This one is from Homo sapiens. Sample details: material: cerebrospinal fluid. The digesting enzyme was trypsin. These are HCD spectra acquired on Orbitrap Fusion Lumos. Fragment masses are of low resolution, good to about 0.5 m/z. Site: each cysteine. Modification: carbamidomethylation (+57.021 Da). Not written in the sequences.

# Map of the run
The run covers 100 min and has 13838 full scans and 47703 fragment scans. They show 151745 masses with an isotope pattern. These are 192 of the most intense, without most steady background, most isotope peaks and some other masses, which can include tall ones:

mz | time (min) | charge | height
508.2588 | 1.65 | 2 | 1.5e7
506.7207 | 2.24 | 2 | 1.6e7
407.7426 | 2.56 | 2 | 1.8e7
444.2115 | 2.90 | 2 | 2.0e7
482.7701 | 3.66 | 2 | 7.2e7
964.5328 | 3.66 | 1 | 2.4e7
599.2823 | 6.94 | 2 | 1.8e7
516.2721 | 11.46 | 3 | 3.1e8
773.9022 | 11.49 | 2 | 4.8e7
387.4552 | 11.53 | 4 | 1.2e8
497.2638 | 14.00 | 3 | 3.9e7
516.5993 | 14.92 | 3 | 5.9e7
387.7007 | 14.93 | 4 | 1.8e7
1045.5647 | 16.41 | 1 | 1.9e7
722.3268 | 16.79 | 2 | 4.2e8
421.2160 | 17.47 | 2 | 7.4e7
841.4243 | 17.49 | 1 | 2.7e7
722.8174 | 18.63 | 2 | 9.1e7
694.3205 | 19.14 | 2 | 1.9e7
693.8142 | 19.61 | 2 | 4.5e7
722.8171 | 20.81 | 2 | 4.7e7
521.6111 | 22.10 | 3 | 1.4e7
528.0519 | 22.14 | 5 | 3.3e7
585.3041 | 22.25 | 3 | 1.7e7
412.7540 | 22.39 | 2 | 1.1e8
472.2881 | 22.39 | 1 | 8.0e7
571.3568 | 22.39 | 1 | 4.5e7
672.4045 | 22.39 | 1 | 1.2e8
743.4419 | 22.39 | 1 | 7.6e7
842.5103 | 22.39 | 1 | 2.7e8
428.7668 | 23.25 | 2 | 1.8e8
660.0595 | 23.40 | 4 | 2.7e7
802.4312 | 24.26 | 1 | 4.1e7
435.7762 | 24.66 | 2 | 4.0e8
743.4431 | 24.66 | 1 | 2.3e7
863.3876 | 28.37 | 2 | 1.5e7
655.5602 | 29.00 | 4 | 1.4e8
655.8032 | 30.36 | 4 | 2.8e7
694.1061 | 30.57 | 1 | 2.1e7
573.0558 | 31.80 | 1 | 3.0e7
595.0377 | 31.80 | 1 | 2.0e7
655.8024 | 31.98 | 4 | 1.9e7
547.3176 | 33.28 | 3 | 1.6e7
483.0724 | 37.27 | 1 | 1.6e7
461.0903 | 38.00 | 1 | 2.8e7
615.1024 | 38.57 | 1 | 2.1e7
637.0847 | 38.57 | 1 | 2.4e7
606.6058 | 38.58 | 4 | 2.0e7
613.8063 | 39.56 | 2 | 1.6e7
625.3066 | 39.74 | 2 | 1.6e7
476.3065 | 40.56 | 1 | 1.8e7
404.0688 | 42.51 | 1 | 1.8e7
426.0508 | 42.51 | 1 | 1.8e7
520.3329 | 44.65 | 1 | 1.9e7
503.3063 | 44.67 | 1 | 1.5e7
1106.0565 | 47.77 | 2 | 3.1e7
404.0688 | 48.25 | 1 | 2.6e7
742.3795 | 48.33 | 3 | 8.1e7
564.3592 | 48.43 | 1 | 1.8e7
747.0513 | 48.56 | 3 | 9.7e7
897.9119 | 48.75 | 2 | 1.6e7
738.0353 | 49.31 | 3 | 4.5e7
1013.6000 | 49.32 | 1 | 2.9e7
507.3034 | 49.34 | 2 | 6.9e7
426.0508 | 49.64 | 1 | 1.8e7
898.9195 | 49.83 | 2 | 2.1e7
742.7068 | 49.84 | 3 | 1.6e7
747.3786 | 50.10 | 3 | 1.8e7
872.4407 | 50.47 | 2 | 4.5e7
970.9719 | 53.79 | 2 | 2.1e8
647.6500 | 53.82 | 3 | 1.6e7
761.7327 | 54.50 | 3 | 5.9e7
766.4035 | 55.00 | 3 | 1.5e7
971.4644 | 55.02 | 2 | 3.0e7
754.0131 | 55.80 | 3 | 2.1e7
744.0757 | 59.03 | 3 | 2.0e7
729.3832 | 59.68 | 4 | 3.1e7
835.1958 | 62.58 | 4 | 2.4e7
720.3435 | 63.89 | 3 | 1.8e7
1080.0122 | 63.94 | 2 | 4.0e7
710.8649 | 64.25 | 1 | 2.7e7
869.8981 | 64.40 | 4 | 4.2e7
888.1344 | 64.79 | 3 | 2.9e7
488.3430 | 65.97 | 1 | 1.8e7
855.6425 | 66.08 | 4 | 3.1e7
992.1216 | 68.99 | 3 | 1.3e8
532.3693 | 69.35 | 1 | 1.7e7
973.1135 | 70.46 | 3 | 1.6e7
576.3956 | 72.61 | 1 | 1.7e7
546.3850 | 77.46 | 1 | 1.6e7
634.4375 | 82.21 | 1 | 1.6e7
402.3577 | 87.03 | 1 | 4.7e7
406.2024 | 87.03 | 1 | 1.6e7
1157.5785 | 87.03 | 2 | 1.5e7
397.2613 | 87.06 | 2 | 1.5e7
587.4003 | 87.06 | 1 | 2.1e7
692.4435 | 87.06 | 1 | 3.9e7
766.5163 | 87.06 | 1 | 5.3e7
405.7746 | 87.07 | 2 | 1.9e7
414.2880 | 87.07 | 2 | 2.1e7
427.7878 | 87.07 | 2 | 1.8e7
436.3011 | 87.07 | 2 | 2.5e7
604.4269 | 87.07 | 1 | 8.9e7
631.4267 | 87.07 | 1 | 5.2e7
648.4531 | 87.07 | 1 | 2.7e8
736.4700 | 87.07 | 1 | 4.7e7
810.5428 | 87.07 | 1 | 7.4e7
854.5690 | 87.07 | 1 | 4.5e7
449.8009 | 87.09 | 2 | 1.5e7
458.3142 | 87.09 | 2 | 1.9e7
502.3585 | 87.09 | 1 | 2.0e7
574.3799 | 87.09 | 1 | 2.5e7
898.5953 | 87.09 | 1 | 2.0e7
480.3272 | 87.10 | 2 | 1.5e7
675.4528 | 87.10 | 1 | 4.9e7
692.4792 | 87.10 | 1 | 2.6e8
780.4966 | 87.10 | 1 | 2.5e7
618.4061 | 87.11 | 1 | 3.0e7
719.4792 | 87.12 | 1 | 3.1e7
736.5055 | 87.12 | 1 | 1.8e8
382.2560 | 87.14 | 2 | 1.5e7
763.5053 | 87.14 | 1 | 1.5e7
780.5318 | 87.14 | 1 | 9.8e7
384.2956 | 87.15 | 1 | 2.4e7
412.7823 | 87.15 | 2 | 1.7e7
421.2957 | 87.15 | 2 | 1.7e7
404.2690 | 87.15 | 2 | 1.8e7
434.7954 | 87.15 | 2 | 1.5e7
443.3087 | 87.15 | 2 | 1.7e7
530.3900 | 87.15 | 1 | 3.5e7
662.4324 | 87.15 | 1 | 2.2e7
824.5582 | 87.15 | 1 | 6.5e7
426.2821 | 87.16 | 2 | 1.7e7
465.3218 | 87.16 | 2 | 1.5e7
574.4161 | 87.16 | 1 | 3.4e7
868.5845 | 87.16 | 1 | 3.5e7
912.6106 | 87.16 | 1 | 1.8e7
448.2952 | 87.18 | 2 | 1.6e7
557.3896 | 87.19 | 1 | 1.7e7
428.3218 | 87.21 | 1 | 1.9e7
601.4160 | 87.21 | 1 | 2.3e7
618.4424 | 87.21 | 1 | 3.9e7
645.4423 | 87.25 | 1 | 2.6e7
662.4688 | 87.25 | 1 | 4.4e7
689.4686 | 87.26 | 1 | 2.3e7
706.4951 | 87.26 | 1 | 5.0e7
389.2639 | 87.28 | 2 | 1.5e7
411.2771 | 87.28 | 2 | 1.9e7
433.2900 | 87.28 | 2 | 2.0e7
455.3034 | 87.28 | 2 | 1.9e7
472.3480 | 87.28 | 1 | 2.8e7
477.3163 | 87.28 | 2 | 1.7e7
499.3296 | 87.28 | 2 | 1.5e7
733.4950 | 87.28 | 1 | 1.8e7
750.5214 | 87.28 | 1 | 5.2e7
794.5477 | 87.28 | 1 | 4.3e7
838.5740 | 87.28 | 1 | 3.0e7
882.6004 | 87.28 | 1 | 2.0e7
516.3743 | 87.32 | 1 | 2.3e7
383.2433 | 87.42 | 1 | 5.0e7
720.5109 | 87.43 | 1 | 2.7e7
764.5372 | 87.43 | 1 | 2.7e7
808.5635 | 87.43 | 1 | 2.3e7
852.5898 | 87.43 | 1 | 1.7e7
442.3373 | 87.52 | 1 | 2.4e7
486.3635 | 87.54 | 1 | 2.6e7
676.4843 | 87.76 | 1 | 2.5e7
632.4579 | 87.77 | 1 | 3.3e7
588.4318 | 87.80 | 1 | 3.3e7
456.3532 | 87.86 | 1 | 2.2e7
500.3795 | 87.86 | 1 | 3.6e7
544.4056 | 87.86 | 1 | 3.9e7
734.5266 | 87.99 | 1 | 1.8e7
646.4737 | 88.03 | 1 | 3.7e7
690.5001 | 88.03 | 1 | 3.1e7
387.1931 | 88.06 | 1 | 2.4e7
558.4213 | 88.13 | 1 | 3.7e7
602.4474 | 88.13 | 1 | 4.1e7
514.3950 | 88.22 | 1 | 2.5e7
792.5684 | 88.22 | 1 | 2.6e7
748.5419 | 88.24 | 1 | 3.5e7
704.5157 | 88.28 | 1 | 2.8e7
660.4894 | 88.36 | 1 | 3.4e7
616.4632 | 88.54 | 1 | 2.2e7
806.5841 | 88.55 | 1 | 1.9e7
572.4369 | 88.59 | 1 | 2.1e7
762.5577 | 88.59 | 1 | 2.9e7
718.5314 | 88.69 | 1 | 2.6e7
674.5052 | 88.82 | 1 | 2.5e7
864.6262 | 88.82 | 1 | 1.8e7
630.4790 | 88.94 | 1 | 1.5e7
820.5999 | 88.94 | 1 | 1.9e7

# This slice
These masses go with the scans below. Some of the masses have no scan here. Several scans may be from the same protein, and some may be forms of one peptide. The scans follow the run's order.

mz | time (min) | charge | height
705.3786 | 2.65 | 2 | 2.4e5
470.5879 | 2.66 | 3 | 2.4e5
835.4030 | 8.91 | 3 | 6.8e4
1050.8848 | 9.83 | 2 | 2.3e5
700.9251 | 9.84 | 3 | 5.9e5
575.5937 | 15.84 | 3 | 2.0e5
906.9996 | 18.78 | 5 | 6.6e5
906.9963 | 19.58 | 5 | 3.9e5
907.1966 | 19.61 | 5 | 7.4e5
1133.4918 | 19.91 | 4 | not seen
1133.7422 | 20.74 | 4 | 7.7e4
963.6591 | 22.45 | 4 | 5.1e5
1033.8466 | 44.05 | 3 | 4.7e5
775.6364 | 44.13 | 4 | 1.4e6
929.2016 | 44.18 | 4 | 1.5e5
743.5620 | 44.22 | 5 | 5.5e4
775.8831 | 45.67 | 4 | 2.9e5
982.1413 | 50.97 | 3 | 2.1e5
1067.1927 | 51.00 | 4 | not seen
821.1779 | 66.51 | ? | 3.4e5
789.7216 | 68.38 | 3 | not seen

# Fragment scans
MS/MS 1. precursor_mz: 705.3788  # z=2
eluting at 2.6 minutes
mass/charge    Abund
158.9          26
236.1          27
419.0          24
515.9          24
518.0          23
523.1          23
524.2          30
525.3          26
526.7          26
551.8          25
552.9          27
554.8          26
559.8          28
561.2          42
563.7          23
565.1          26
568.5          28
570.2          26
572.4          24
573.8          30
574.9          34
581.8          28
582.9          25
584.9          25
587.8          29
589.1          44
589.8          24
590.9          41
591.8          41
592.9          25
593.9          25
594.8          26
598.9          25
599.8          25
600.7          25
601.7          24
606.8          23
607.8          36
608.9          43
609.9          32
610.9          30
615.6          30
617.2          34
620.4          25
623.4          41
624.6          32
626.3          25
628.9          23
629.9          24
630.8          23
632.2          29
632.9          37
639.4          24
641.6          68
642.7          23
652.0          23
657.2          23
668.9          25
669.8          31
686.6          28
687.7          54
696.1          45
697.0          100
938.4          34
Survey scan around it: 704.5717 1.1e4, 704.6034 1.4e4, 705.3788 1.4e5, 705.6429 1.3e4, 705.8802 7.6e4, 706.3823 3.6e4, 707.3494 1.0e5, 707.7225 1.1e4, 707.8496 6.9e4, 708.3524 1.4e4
Possible peptides:
1. KTELPREHANSK (prob. 98%)
Protein: SPARC-like protein 1 (SPARCL1, Q14515)
What each peak is: y4 at 419.0, b10(2+) at 589.1, y10(2+) at 590.9, y11(2+) at 641.6, precursor-H2O(2+) at 696.1, y8 at 938.4

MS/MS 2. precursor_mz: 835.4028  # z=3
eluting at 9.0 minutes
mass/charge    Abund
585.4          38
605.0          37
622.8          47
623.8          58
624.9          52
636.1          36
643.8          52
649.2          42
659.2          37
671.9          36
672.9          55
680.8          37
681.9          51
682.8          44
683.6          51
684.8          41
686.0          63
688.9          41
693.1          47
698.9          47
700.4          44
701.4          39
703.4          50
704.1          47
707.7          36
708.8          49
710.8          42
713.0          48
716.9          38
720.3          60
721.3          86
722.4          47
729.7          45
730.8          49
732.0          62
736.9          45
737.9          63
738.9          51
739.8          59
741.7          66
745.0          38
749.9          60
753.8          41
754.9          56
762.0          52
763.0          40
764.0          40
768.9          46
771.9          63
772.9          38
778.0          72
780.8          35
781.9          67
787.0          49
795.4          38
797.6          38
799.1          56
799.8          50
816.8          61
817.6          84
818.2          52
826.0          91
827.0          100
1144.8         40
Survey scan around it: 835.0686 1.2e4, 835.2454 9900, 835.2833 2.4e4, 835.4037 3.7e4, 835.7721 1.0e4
Possible peptides:
1. SKEESHEQSAEQGKSSSQELGLK as its M+1 isotope (prob. 30%)
Protein: SPARC-like protein 1 (SPARCL1, Q14515), if the peptide is right
What each peak is: b12(2+) at 686.0, y21(2+) at 1144.8

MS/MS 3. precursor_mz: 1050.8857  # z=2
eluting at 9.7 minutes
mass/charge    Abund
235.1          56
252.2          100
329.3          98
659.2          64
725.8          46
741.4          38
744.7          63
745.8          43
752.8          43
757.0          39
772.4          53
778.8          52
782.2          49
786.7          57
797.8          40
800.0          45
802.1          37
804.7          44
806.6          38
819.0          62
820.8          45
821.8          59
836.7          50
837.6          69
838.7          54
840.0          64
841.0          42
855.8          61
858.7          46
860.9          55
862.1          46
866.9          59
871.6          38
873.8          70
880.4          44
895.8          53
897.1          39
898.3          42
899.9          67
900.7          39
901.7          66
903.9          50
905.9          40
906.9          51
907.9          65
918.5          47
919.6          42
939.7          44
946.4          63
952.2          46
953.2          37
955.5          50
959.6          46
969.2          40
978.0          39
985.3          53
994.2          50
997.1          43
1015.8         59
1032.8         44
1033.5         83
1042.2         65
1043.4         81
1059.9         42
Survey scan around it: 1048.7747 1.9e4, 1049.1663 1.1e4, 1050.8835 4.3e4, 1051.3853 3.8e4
Possible peptides:
1. NHGVDDDGDDDGDDGGTDGPR (prob. 90%)
Protein: SPARC-like protein 1 (SPARCL1, Q14515)
What each peak is: b2 at 252.2, y3 at 329.3, y7 at 659.2, y10 at 946.4, precursor-H2O(2+) at 1042.2

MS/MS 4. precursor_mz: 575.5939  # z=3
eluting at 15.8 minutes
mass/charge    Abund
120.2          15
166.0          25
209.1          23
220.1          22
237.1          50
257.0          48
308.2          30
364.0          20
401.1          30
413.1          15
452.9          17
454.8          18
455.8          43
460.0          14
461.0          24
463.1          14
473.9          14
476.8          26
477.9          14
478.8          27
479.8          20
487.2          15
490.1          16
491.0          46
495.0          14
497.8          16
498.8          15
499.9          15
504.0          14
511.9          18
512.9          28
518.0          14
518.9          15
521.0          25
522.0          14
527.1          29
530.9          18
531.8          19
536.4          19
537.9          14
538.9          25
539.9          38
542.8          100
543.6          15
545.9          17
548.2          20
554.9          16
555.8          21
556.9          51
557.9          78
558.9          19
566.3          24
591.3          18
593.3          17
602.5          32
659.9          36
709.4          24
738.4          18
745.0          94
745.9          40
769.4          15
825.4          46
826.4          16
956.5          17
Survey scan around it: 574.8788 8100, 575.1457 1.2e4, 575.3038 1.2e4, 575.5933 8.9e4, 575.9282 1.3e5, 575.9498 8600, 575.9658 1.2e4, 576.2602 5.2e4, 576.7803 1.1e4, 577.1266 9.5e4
Possible peptides:
1. VHAVDSCMSFQCKR (prob. 99%)
Protein: SPARC-like protein 1 (SPARCL1, Q14515)
What each peak is: F immonium at 120.2, a2 at 209.1, b2 at 237.1, b3 at 308.2, y3 at 463.1, y7(2+) at 478.8, y13(3+) at 542.8, y4 at 591.3, y9(2+) at 602.5, y10(2+) at 659.9, y11(2+) at 709.4, y5 at 738.4, y12(2+) at 745.0, b7 at 769.4, y6 at 825.4, y6+i at 826.4, y7 at 956.5

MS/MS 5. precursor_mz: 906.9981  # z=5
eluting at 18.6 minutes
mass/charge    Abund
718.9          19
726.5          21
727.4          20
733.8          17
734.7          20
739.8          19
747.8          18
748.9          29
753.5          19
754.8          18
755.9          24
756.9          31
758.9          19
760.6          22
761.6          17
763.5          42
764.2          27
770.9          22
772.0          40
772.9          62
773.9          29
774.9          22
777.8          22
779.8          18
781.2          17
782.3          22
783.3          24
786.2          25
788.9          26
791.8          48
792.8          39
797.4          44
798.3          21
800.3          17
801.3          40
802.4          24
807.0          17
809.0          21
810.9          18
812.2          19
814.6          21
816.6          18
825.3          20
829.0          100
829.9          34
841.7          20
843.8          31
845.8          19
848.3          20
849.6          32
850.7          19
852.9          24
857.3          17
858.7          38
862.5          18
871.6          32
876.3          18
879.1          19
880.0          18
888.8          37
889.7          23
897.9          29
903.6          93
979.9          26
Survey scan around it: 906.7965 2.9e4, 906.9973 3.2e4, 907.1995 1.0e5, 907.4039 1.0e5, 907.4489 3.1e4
Possible peptides: no confident match

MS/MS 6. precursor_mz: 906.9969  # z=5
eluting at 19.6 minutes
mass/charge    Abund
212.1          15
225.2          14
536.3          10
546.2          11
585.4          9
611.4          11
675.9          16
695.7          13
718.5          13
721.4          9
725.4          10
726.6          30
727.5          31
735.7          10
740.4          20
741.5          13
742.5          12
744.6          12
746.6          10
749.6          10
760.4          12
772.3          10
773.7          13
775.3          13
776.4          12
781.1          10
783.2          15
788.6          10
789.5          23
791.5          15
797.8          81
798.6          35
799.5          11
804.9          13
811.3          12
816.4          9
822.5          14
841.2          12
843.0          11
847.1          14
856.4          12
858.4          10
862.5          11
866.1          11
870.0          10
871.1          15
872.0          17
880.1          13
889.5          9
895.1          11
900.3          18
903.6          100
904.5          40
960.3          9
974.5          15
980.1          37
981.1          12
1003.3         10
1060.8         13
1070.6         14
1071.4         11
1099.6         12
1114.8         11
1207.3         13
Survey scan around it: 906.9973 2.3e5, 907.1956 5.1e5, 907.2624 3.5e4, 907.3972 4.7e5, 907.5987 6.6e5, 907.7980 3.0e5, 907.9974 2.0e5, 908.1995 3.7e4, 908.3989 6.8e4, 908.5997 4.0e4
Possible peptides:
1. HSQGLRDQGNQEQ[+0.9840]DPNISNGEEEEEKEPGEVGTHNDNQER (prob. 45%)
2. HSQGLRDQGNQ[+0.9840]EQDPNISNGEEEEEKEPGEVGTHNDNQER (prob. 10%)
3. HSQGLRDQ[+0.9840]GNQEQDPNISNGEEEEEKEPGEVGTHNDNQER (prob. 10%)
4. HSQGLRDQGNQEQDPN[+0.9840]ISNGEEEEEKEPGEVGTHNDNQER (prob. 5%)
Protein: SPARC-like protein 1 (SPARCL1, Q14515), if the peptide is right
What each peak is, assuming the first: b2 at 225.2, y4 at 546.2, y10(2+) at 585.4, b11(2+) at 611.4, b12(2+) at 675.9, b13(2+) at 740.4, y6 at 775.3, y14(2+) at 791.5, b14(2+) at 797.8, y22(3+) at 843.0, y23(3+) at 872.0, y26(3+) at 980.1, b19(2+) at 1060.8, y9 at 1070.6, y9+i at 1071.4

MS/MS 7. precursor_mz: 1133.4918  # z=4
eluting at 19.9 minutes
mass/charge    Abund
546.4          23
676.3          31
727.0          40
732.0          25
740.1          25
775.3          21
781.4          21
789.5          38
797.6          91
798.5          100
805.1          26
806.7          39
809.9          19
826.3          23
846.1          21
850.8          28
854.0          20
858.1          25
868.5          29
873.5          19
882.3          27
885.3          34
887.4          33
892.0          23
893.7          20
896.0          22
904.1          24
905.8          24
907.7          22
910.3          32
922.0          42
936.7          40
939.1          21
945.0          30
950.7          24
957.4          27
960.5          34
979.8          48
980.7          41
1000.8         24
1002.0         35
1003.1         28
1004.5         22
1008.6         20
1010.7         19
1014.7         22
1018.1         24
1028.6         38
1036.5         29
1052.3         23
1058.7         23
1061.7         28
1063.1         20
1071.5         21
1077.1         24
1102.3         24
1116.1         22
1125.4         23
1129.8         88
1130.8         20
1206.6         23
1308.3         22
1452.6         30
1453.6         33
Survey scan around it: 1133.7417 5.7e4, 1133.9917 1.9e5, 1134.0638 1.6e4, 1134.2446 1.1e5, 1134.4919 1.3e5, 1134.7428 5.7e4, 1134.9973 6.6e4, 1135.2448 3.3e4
Possible peptides:
1. HSQGLRDQGNQEQDPNISN[+0.9840]GEEEEEKEPGEVGTHNDNQER (prob. 15%)
2. HSQGLRDQ[+0.9840]GNQEQDPNISNGEEEEEKEPGEVGTHNDNQER (prob. 15%)
3. HSQGLRDQGNQ[+0.9840]EQDPNISNGEEEEEKEPGEVGTHNDNQER (prob. 15%)
4. HSQ[+0.9840]GLRDQGNQEQDPNISNGEEEEEKEPGEVGTHNDNQER (prob. 15%)
Protein: SPARC-like protein 1 (SPARCL1, Q14515), if the peptide is right
What each peak is, assuming the first: y4 at 546.4, b13(2+) at 740.1, y6 at 775.3, b14(2+) at 797.6, b15(2+) at 846.1, y21(2+) at 1206.6, y13 at 1452.6

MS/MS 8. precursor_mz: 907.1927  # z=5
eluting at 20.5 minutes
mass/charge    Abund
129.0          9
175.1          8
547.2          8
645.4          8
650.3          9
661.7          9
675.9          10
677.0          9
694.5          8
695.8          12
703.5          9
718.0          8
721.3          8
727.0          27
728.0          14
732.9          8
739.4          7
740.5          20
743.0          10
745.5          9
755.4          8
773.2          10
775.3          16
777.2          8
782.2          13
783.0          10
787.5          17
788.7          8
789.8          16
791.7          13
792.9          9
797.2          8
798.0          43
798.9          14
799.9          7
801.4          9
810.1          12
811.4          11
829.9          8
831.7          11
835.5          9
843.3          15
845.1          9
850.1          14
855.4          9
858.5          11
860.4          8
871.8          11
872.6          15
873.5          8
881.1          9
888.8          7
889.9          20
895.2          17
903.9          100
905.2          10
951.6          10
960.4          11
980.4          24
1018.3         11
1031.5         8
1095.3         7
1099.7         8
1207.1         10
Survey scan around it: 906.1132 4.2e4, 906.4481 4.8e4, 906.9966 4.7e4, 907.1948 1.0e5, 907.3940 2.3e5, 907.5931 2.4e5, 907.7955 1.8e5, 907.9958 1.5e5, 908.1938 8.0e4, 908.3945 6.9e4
Possible peptides:
1. HSQGLRDQGNQEQ[+0.9840]DPN[+0.9840]ISNGEEEEEKEPGEVGTHNDNQER (prob. 30%)
2. HSQGLRDQGNQ[+0.9840]EQDPN[+0.9840]ISNGEEEEEKEPGEVGTHNDNQER (prob. 10%)
3. HSQGLRDQ[+0.9840]GNQEQDPN[+0.9840]ISNGEEEEEKEPGEVGTHNDNQER (prob. 10%)
4. HSQ[+0.9840]GLRDQGNQEQDPN[+0.9840]ISNGEEEEEKEPGEVGTHNDNQER (prob. 10%)
Protein: SPARC-like protein 1 (SPARCL1, Q14515), if the peptide is right
What each peak is, assuming the first: y1 at 175.1, b10(2+) at 547.2, b12(2+) at 675.9, y13(2+) or b20(3+) at 727.0, b13(2+) at 740.5, y6 at 775.3, b14(2+) at 798.0, y15(2+) at 855.4, y23(3+) at 871.8, b17(2+) at 960.4, y26(3+) at 980.4

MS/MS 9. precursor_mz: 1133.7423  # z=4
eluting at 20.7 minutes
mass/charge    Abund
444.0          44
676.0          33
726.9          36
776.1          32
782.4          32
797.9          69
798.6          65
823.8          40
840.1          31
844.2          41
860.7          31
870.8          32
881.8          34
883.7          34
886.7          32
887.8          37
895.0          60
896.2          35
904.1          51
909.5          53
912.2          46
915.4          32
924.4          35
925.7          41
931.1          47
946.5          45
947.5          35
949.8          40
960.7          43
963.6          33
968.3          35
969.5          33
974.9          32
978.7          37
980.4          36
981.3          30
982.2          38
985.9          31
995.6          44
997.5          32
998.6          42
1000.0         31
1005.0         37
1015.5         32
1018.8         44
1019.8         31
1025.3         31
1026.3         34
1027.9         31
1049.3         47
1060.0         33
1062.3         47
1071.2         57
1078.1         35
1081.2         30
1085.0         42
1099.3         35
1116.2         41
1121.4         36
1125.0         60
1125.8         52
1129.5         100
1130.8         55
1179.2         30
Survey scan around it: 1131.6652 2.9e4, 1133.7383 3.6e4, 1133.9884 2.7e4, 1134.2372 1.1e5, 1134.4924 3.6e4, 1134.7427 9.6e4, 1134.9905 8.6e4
Possible peptides: unknown

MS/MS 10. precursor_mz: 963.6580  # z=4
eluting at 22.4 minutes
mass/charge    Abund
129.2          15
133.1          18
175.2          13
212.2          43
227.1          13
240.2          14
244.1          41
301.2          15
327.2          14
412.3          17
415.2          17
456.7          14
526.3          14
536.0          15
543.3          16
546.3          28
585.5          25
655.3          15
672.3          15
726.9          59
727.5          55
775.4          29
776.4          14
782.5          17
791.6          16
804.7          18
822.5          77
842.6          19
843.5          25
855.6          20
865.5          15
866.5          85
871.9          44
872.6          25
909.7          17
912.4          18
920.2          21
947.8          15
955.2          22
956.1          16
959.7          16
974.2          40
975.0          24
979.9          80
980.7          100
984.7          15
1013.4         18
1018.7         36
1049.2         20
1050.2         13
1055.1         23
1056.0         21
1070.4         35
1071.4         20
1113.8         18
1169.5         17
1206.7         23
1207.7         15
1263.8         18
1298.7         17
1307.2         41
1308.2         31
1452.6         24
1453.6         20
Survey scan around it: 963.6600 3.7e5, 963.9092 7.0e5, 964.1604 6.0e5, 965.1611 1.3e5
Possible peptides:
1. DQGNQEQDPNISNGEEEEEKEPGEVGTHNDNQER (prob. 99%)
Protein: SPARC-like protein 1 (SPARCL1, Q14515)
What each peak is: y1 at 175.2, b2-NH3 at 227.1, b2 at 244.1, b3 at 301.2, b4 or y3-NH3 at 415.2, y7(2+) at 456.7, b5-NH3 at 526.3, y9(2+) at 536.0, b5 at 543.3, y4 at 546.3, y10(2+) at 585.5, b6-NH3 at 655.3, b6 at 672.3, y13(2+) at 726.9, y6 at 775.4, y6+i at 776.4, y14(2+) at 791.6, y15(2+) at 855.6, y23(3+) at 871.9, y24(3+) at 909.7, y7 at 912.4, y16(2+) at 920.2, y26(3+) at 979.9, y17(2+) at 984.7, y8 at 1013.4, y18(2+) at 1049.2, y9 at 1070.4, y9+i at 1071.4, y19(2+) at 1113.8, y10 at 1169.5, y21(2+) at 1206.7, y22(2+) at 1263.8, y11 or y23-NH3(2+) at 1298.7, y23(2+) at 1307.2, y13 at 1452.6, y13+i at 1453.6

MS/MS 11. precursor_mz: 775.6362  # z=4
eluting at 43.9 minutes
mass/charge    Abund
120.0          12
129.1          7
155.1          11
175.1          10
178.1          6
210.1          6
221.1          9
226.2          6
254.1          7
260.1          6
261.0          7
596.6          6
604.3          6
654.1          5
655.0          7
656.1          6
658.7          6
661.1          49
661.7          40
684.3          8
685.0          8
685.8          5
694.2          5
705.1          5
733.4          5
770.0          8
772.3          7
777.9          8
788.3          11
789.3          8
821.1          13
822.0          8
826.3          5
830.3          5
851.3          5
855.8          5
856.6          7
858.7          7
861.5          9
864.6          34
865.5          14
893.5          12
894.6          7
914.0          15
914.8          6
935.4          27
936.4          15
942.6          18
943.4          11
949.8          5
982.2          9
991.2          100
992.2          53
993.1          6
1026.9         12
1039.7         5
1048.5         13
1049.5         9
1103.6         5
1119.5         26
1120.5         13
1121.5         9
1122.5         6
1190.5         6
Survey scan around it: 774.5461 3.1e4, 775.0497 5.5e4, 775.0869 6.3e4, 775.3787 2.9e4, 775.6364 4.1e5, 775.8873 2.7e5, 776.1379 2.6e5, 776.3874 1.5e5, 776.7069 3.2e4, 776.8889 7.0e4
Possible peptides:
1. KLSENTDFLAPGVSSFTDSNQQESITKR (prob. 99%)
Protein: SPARC-like protein 1 (SPARCL1, Q14515)
What each peak is: F immonium at 120.0, y1 at 175.1, y5 at 604.3, y18(3+) at 661.1, y6 at 733.4, b7 at 788.3, y14(2+) at 821.1, y7 at 861.5, y15(2+) at 864.6, y16(2+) at 914.0, b8 at 935.4, b8+i at 936.4, y17(2+) at 942.6, y18-H2O(2+) at 982.2, y18(2+) at 991.2, y19(2+) at 1026.9, b9 at 1048.5, b9+i at 1049.5, y9 at 1103.6, b10 at 1119.5, b10+i at 1120.5, y10 at 1190.5

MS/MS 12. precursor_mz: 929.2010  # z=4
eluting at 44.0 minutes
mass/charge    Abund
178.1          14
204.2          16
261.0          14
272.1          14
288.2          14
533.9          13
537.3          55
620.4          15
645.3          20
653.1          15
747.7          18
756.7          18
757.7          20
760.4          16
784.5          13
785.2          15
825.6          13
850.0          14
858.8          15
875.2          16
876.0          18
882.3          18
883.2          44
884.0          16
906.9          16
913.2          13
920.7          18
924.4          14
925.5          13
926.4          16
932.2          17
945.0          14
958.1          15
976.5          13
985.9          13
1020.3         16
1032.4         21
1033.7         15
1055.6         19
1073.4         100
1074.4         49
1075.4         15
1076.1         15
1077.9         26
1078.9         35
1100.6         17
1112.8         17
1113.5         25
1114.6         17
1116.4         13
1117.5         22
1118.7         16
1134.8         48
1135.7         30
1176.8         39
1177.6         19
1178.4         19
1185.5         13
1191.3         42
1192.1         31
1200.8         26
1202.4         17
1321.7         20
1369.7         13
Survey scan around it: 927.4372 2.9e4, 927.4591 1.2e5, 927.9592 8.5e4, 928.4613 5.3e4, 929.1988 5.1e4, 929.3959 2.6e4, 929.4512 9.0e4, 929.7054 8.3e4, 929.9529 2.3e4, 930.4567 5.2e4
Possible peptides:
1. TGLEAISNHKETEEKTVSEALLMEPTDDGNTTPR (prob. 90%)
Protein: SPARC-like protein 1 (SPARCL1, Q14515)
What each peak is: y2 or b3 at 272.1, y10(2+) at 537.3, y6 at 645.3, y7 at 760.4, y8 at 875.2, y9 at 976.5, y10 at 1073.4, y10+i at 1074.4, b20(2+) at 1077.9, b21(2+) at 1134.8, y11-NH3 at 1185.5, b22(2+) at 1191.3, y11 at 1202.4, b25(2+) at 1369.7

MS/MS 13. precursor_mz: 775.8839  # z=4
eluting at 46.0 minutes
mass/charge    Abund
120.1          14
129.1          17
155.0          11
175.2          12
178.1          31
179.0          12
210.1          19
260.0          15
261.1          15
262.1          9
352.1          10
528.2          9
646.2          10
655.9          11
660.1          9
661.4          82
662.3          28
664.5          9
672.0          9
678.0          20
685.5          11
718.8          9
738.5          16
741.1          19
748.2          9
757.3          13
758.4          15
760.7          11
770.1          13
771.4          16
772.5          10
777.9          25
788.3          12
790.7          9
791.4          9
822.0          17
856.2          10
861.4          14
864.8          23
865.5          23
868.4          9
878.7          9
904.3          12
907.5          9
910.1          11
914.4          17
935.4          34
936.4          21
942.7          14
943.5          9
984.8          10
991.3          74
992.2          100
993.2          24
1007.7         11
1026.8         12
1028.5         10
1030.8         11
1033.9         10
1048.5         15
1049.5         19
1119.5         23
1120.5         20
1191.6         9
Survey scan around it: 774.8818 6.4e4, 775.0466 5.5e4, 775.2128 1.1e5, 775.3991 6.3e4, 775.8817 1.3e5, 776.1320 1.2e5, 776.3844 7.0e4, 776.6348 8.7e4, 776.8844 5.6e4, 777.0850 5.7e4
Relative to scan 11, the neutral mass is about 0.99 Da heavier. The peaks in common include that scan's b9, b10, y1, y7, y15(2+), y16(2+), y18(2+) and y18(3+).
Possible peptides:
1. KLSENTDFLAPGVSSFTDSNQ[+0.9840]QESITKR (prob. 60%)
2. KLSENTDFLAPGVSSFTDSN[+0.9840]QQESITKR (prob. 25%)
Protein: SPARC-like protein 1 (SPARCL1, Q14515)
What each peak is, assuming the first: F immonium at 120.1, y1 at 175.2, y18(3+) at 661.4, y13(2+) at 777.9, b7 at 788.3, y7 at 861.4, y15(2+) at 864.8, y16(2+) at 914.4, b8 at 935.4, b8+i at 936.4, y18(2+) at 991.3, b9 at 1048.5, b10 at 1119.5, y10 at 1191.6

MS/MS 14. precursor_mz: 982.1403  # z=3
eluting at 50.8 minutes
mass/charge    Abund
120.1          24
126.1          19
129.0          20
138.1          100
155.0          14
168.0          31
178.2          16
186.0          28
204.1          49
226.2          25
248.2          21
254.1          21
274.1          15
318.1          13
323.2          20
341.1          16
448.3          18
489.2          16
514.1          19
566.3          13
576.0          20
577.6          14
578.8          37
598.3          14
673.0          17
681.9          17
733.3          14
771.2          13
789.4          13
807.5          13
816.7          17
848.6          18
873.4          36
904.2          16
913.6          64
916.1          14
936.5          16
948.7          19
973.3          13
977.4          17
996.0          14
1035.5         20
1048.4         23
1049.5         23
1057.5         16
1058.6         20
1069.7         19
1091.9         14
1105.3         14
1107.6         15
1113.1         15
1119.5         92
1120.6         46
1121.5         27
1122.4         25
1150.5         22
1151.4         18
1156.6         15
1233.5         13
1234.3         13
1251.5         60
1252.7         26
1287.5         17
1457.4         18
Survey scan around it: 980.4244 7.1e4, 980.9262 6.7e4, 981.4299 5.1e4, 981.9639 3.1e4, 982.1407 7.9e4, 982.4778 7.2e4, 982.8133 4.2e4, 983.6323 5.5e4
Possible peptides:
1. KLSENTDFLAPGVSSFTDSNQ[+0.9840]QESITK (prob. 35%)
2. KLSENTDFLAPGVSSFTDSN[+0.9840]QQESITK (prob. 30%)
3. KLSENTDFLAPGVSSFTDSNQQ[+0.9840]ESITK (prob. 25%)
Protein: SPARC-like protein 1 (SPARCL1, Q14515)
What each peak is, assuming the first: F immonium at 120.1, y1-H2O at 129.0, y2 at 248.2, y4 at 448.3, y10(2+) at 576.0, y17(2+) at 913.6, y9 at 1035.5, b9 at 1048.4, b10 at 1119.5, y10 at 1150.5, y10+i at 1151.4, y11-H2O at 1233.5, y11 at 1251.5

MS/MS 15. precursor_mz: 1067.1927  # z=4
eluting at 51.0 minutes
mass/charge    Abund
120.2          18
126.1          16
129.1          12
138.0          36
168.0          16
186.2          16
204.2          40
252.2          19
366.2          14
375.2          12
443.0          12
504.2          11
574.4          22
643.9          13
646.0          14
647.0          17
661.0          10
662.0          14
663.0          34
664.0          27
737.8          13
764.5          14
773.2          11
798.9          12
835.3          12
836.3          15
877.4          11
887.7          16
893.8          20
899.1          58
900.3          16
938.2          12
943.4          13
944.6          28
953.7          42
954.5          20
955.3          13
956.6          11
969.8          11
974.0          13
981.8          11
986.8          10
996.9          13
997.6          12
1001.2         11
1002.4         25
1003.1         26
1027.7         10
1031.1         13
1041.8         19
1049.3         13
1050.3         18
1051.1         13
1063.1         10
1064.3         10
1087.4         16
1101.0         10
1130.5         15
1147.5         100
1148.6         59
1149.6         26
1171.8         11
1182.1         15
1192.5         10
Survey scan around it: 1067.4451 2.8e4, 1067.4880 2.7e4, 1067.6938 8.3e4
Possible peptides:
1. NHGVDDDGDDDGDDGGTDGPRHSASDDYFIPSQAFLEAER as its M+1 isotope (prob. 90%)
Protein: SPARC-like protein 1 (SPARCL1, Q14515)
What each peak is: F immonium at 120.2, b2 at 252.2, y3 at 375.2, y4 at 504.2, y10(2+) at 574.4, y6 at 764.5, y7 at 835.3, b27(3+) at 899.1, y16(2+) at 944.6, b28(3+) at 953.7, b21(2+) at 1041.8, y10-NH3 at 1130.5, y10 at 1147.5, y10+i at 1148.6, y33(3+) at 1171.8

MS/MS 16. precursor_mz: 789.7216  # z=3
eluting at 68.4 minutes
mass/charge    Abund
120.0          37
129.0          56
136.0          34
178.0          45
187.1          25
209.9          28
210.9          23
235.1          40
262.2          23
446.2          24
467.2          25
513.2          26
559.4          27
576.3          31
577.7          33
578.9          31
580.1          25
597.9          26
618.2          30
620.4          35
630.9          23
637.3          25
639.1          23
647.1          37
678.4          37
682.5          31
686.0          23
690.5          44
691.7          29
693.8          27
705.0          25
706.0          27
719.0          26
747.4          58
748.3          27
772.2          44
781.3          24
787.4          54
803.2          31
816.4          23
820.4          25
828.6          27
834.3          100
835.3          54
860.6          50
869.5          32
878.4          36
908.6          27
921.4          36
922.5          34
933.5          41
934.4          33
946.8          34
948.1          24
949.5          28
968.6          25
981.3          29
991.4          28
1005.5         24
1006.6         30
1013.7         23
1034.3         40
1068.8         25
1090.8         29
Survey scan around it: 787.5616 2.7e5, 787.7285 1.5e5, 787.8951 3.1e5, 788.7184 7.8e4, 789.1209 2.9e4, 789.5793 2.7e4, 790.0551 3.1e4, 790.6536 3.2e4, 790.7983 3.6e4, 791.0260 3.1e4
Possible peptides:
1. SFLEVNEEGSEAAAVSGMIAISR (prob. 99%)
Protein: Neuroserpin (SERPINI1, Q99574)
What each peak is: F immonium at 120.0, b2 at 235.1, y2 at 262.2, y4 at 446.2, y9(2+) at 467.2, y5 at 559.4, b5 at 576.3, b12(2+) at 647.1, y6 at 690.5, y7 at 747.4, y7+i at 748.3, y8-H2O at 816.4, y8 at 834.3, y8+i at 835.3, y9 at 933.5, b9 at 1005.5

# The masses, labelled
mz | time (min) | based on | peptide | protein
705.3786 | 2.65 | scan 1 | KTELPREHANSK | SPARCL1
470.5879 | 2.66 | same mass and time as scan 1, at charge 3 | KTELPREHANSK | SPARCL1
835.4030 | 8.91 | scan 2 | SKEESHEQSAEQGKSSSQELGLK as its M+1 isotope (only a guess) | SPARCL1, if the peptide is right
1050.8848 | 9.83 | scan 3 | NHGVDDDGDDDGDDGGTDGPR | SPARCL1
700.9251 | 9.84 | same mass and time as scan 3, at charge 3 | NHGVDDDGDDDGDDGGTDGPR | SPARCL1
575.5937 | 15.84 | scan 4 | VHAVDSCMSFQCKR | SPARCL1
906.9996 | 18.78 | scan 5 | unknown | -
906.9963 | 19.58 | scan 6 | HSQGLRDQGNQEQ[+0.9840]DPNISNGEEEEEKEPGEVGTHNDNQER (only a guess) | SPARCL1, if the peptide is right
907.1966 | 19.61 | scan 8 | HSQGLRDQGNQEQ[+0.9840]DPN[+0.9840]ISNGEEEEEKEPGEVGTHNDNQER (only a guess) | SPARCL1, if the peptide is right
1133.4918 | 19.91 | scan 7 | HSQGLRDQGNQEQDPNISN[+0.9840]GEEEEEKEPGEVGTHNDNQER (only a guess) | SPARCL1, if the peptide is right
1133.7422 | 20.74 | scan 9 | unknown | -
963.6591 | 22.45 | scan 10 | DQGNQEQDPNISNGEEEEEKEPGEVGTHNDNQER | SPARCL1
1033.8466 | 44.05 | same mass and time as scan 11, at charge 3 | KLSENTDFLAPGVSSFTDSNQQESITKR | SPARCL1
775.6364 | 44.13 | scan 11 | KLSENTDFLAPGVSSFTDSNQQESITKR | SPARCL1
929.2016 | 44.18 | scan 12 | TGLEAISNHKETEEKTVSEALLMEPTDDGNTTPR | SPARCL1
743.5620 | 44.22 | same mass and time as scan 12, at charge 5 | TGLEAISNHKETEEKTVSEALLMEPTDDGNTTPR | SPARCL1
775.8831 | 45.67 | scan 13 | KLSENTDFLAPGVSSFTDSNQ[+0.9840]QESITKR (site uncertain) | SPARCL1
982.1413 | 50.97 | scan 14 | KLSENTDFLAPGVSSFTDSNQ[+0.9840]QESITK (site uncertain) | SPARCL1
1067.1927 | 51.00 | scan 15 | NHGVDDDGDDDGDDGGTDGPRHSASDDYFIPSQAFLEAER as its M+1 isotope | SPARCL1
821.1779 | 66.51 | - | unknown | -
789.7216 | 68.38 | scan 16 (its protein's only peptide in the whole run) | SFLEVNEEGSEAAAVSGMIAISR | SERPINI1 (rests on one peptide)

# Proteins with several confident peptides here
- Scans 1, 3, 4, 10, 11, 12, 13, 14 and 15: 8 peptides of SPARC-like protein 1 (SPARCL1, Q14515). These scans cover residues 133-160, 187-232, 300-373 and 427-440 of its 664 residues. Scans 2, 6, 7 and 8 may belong here too.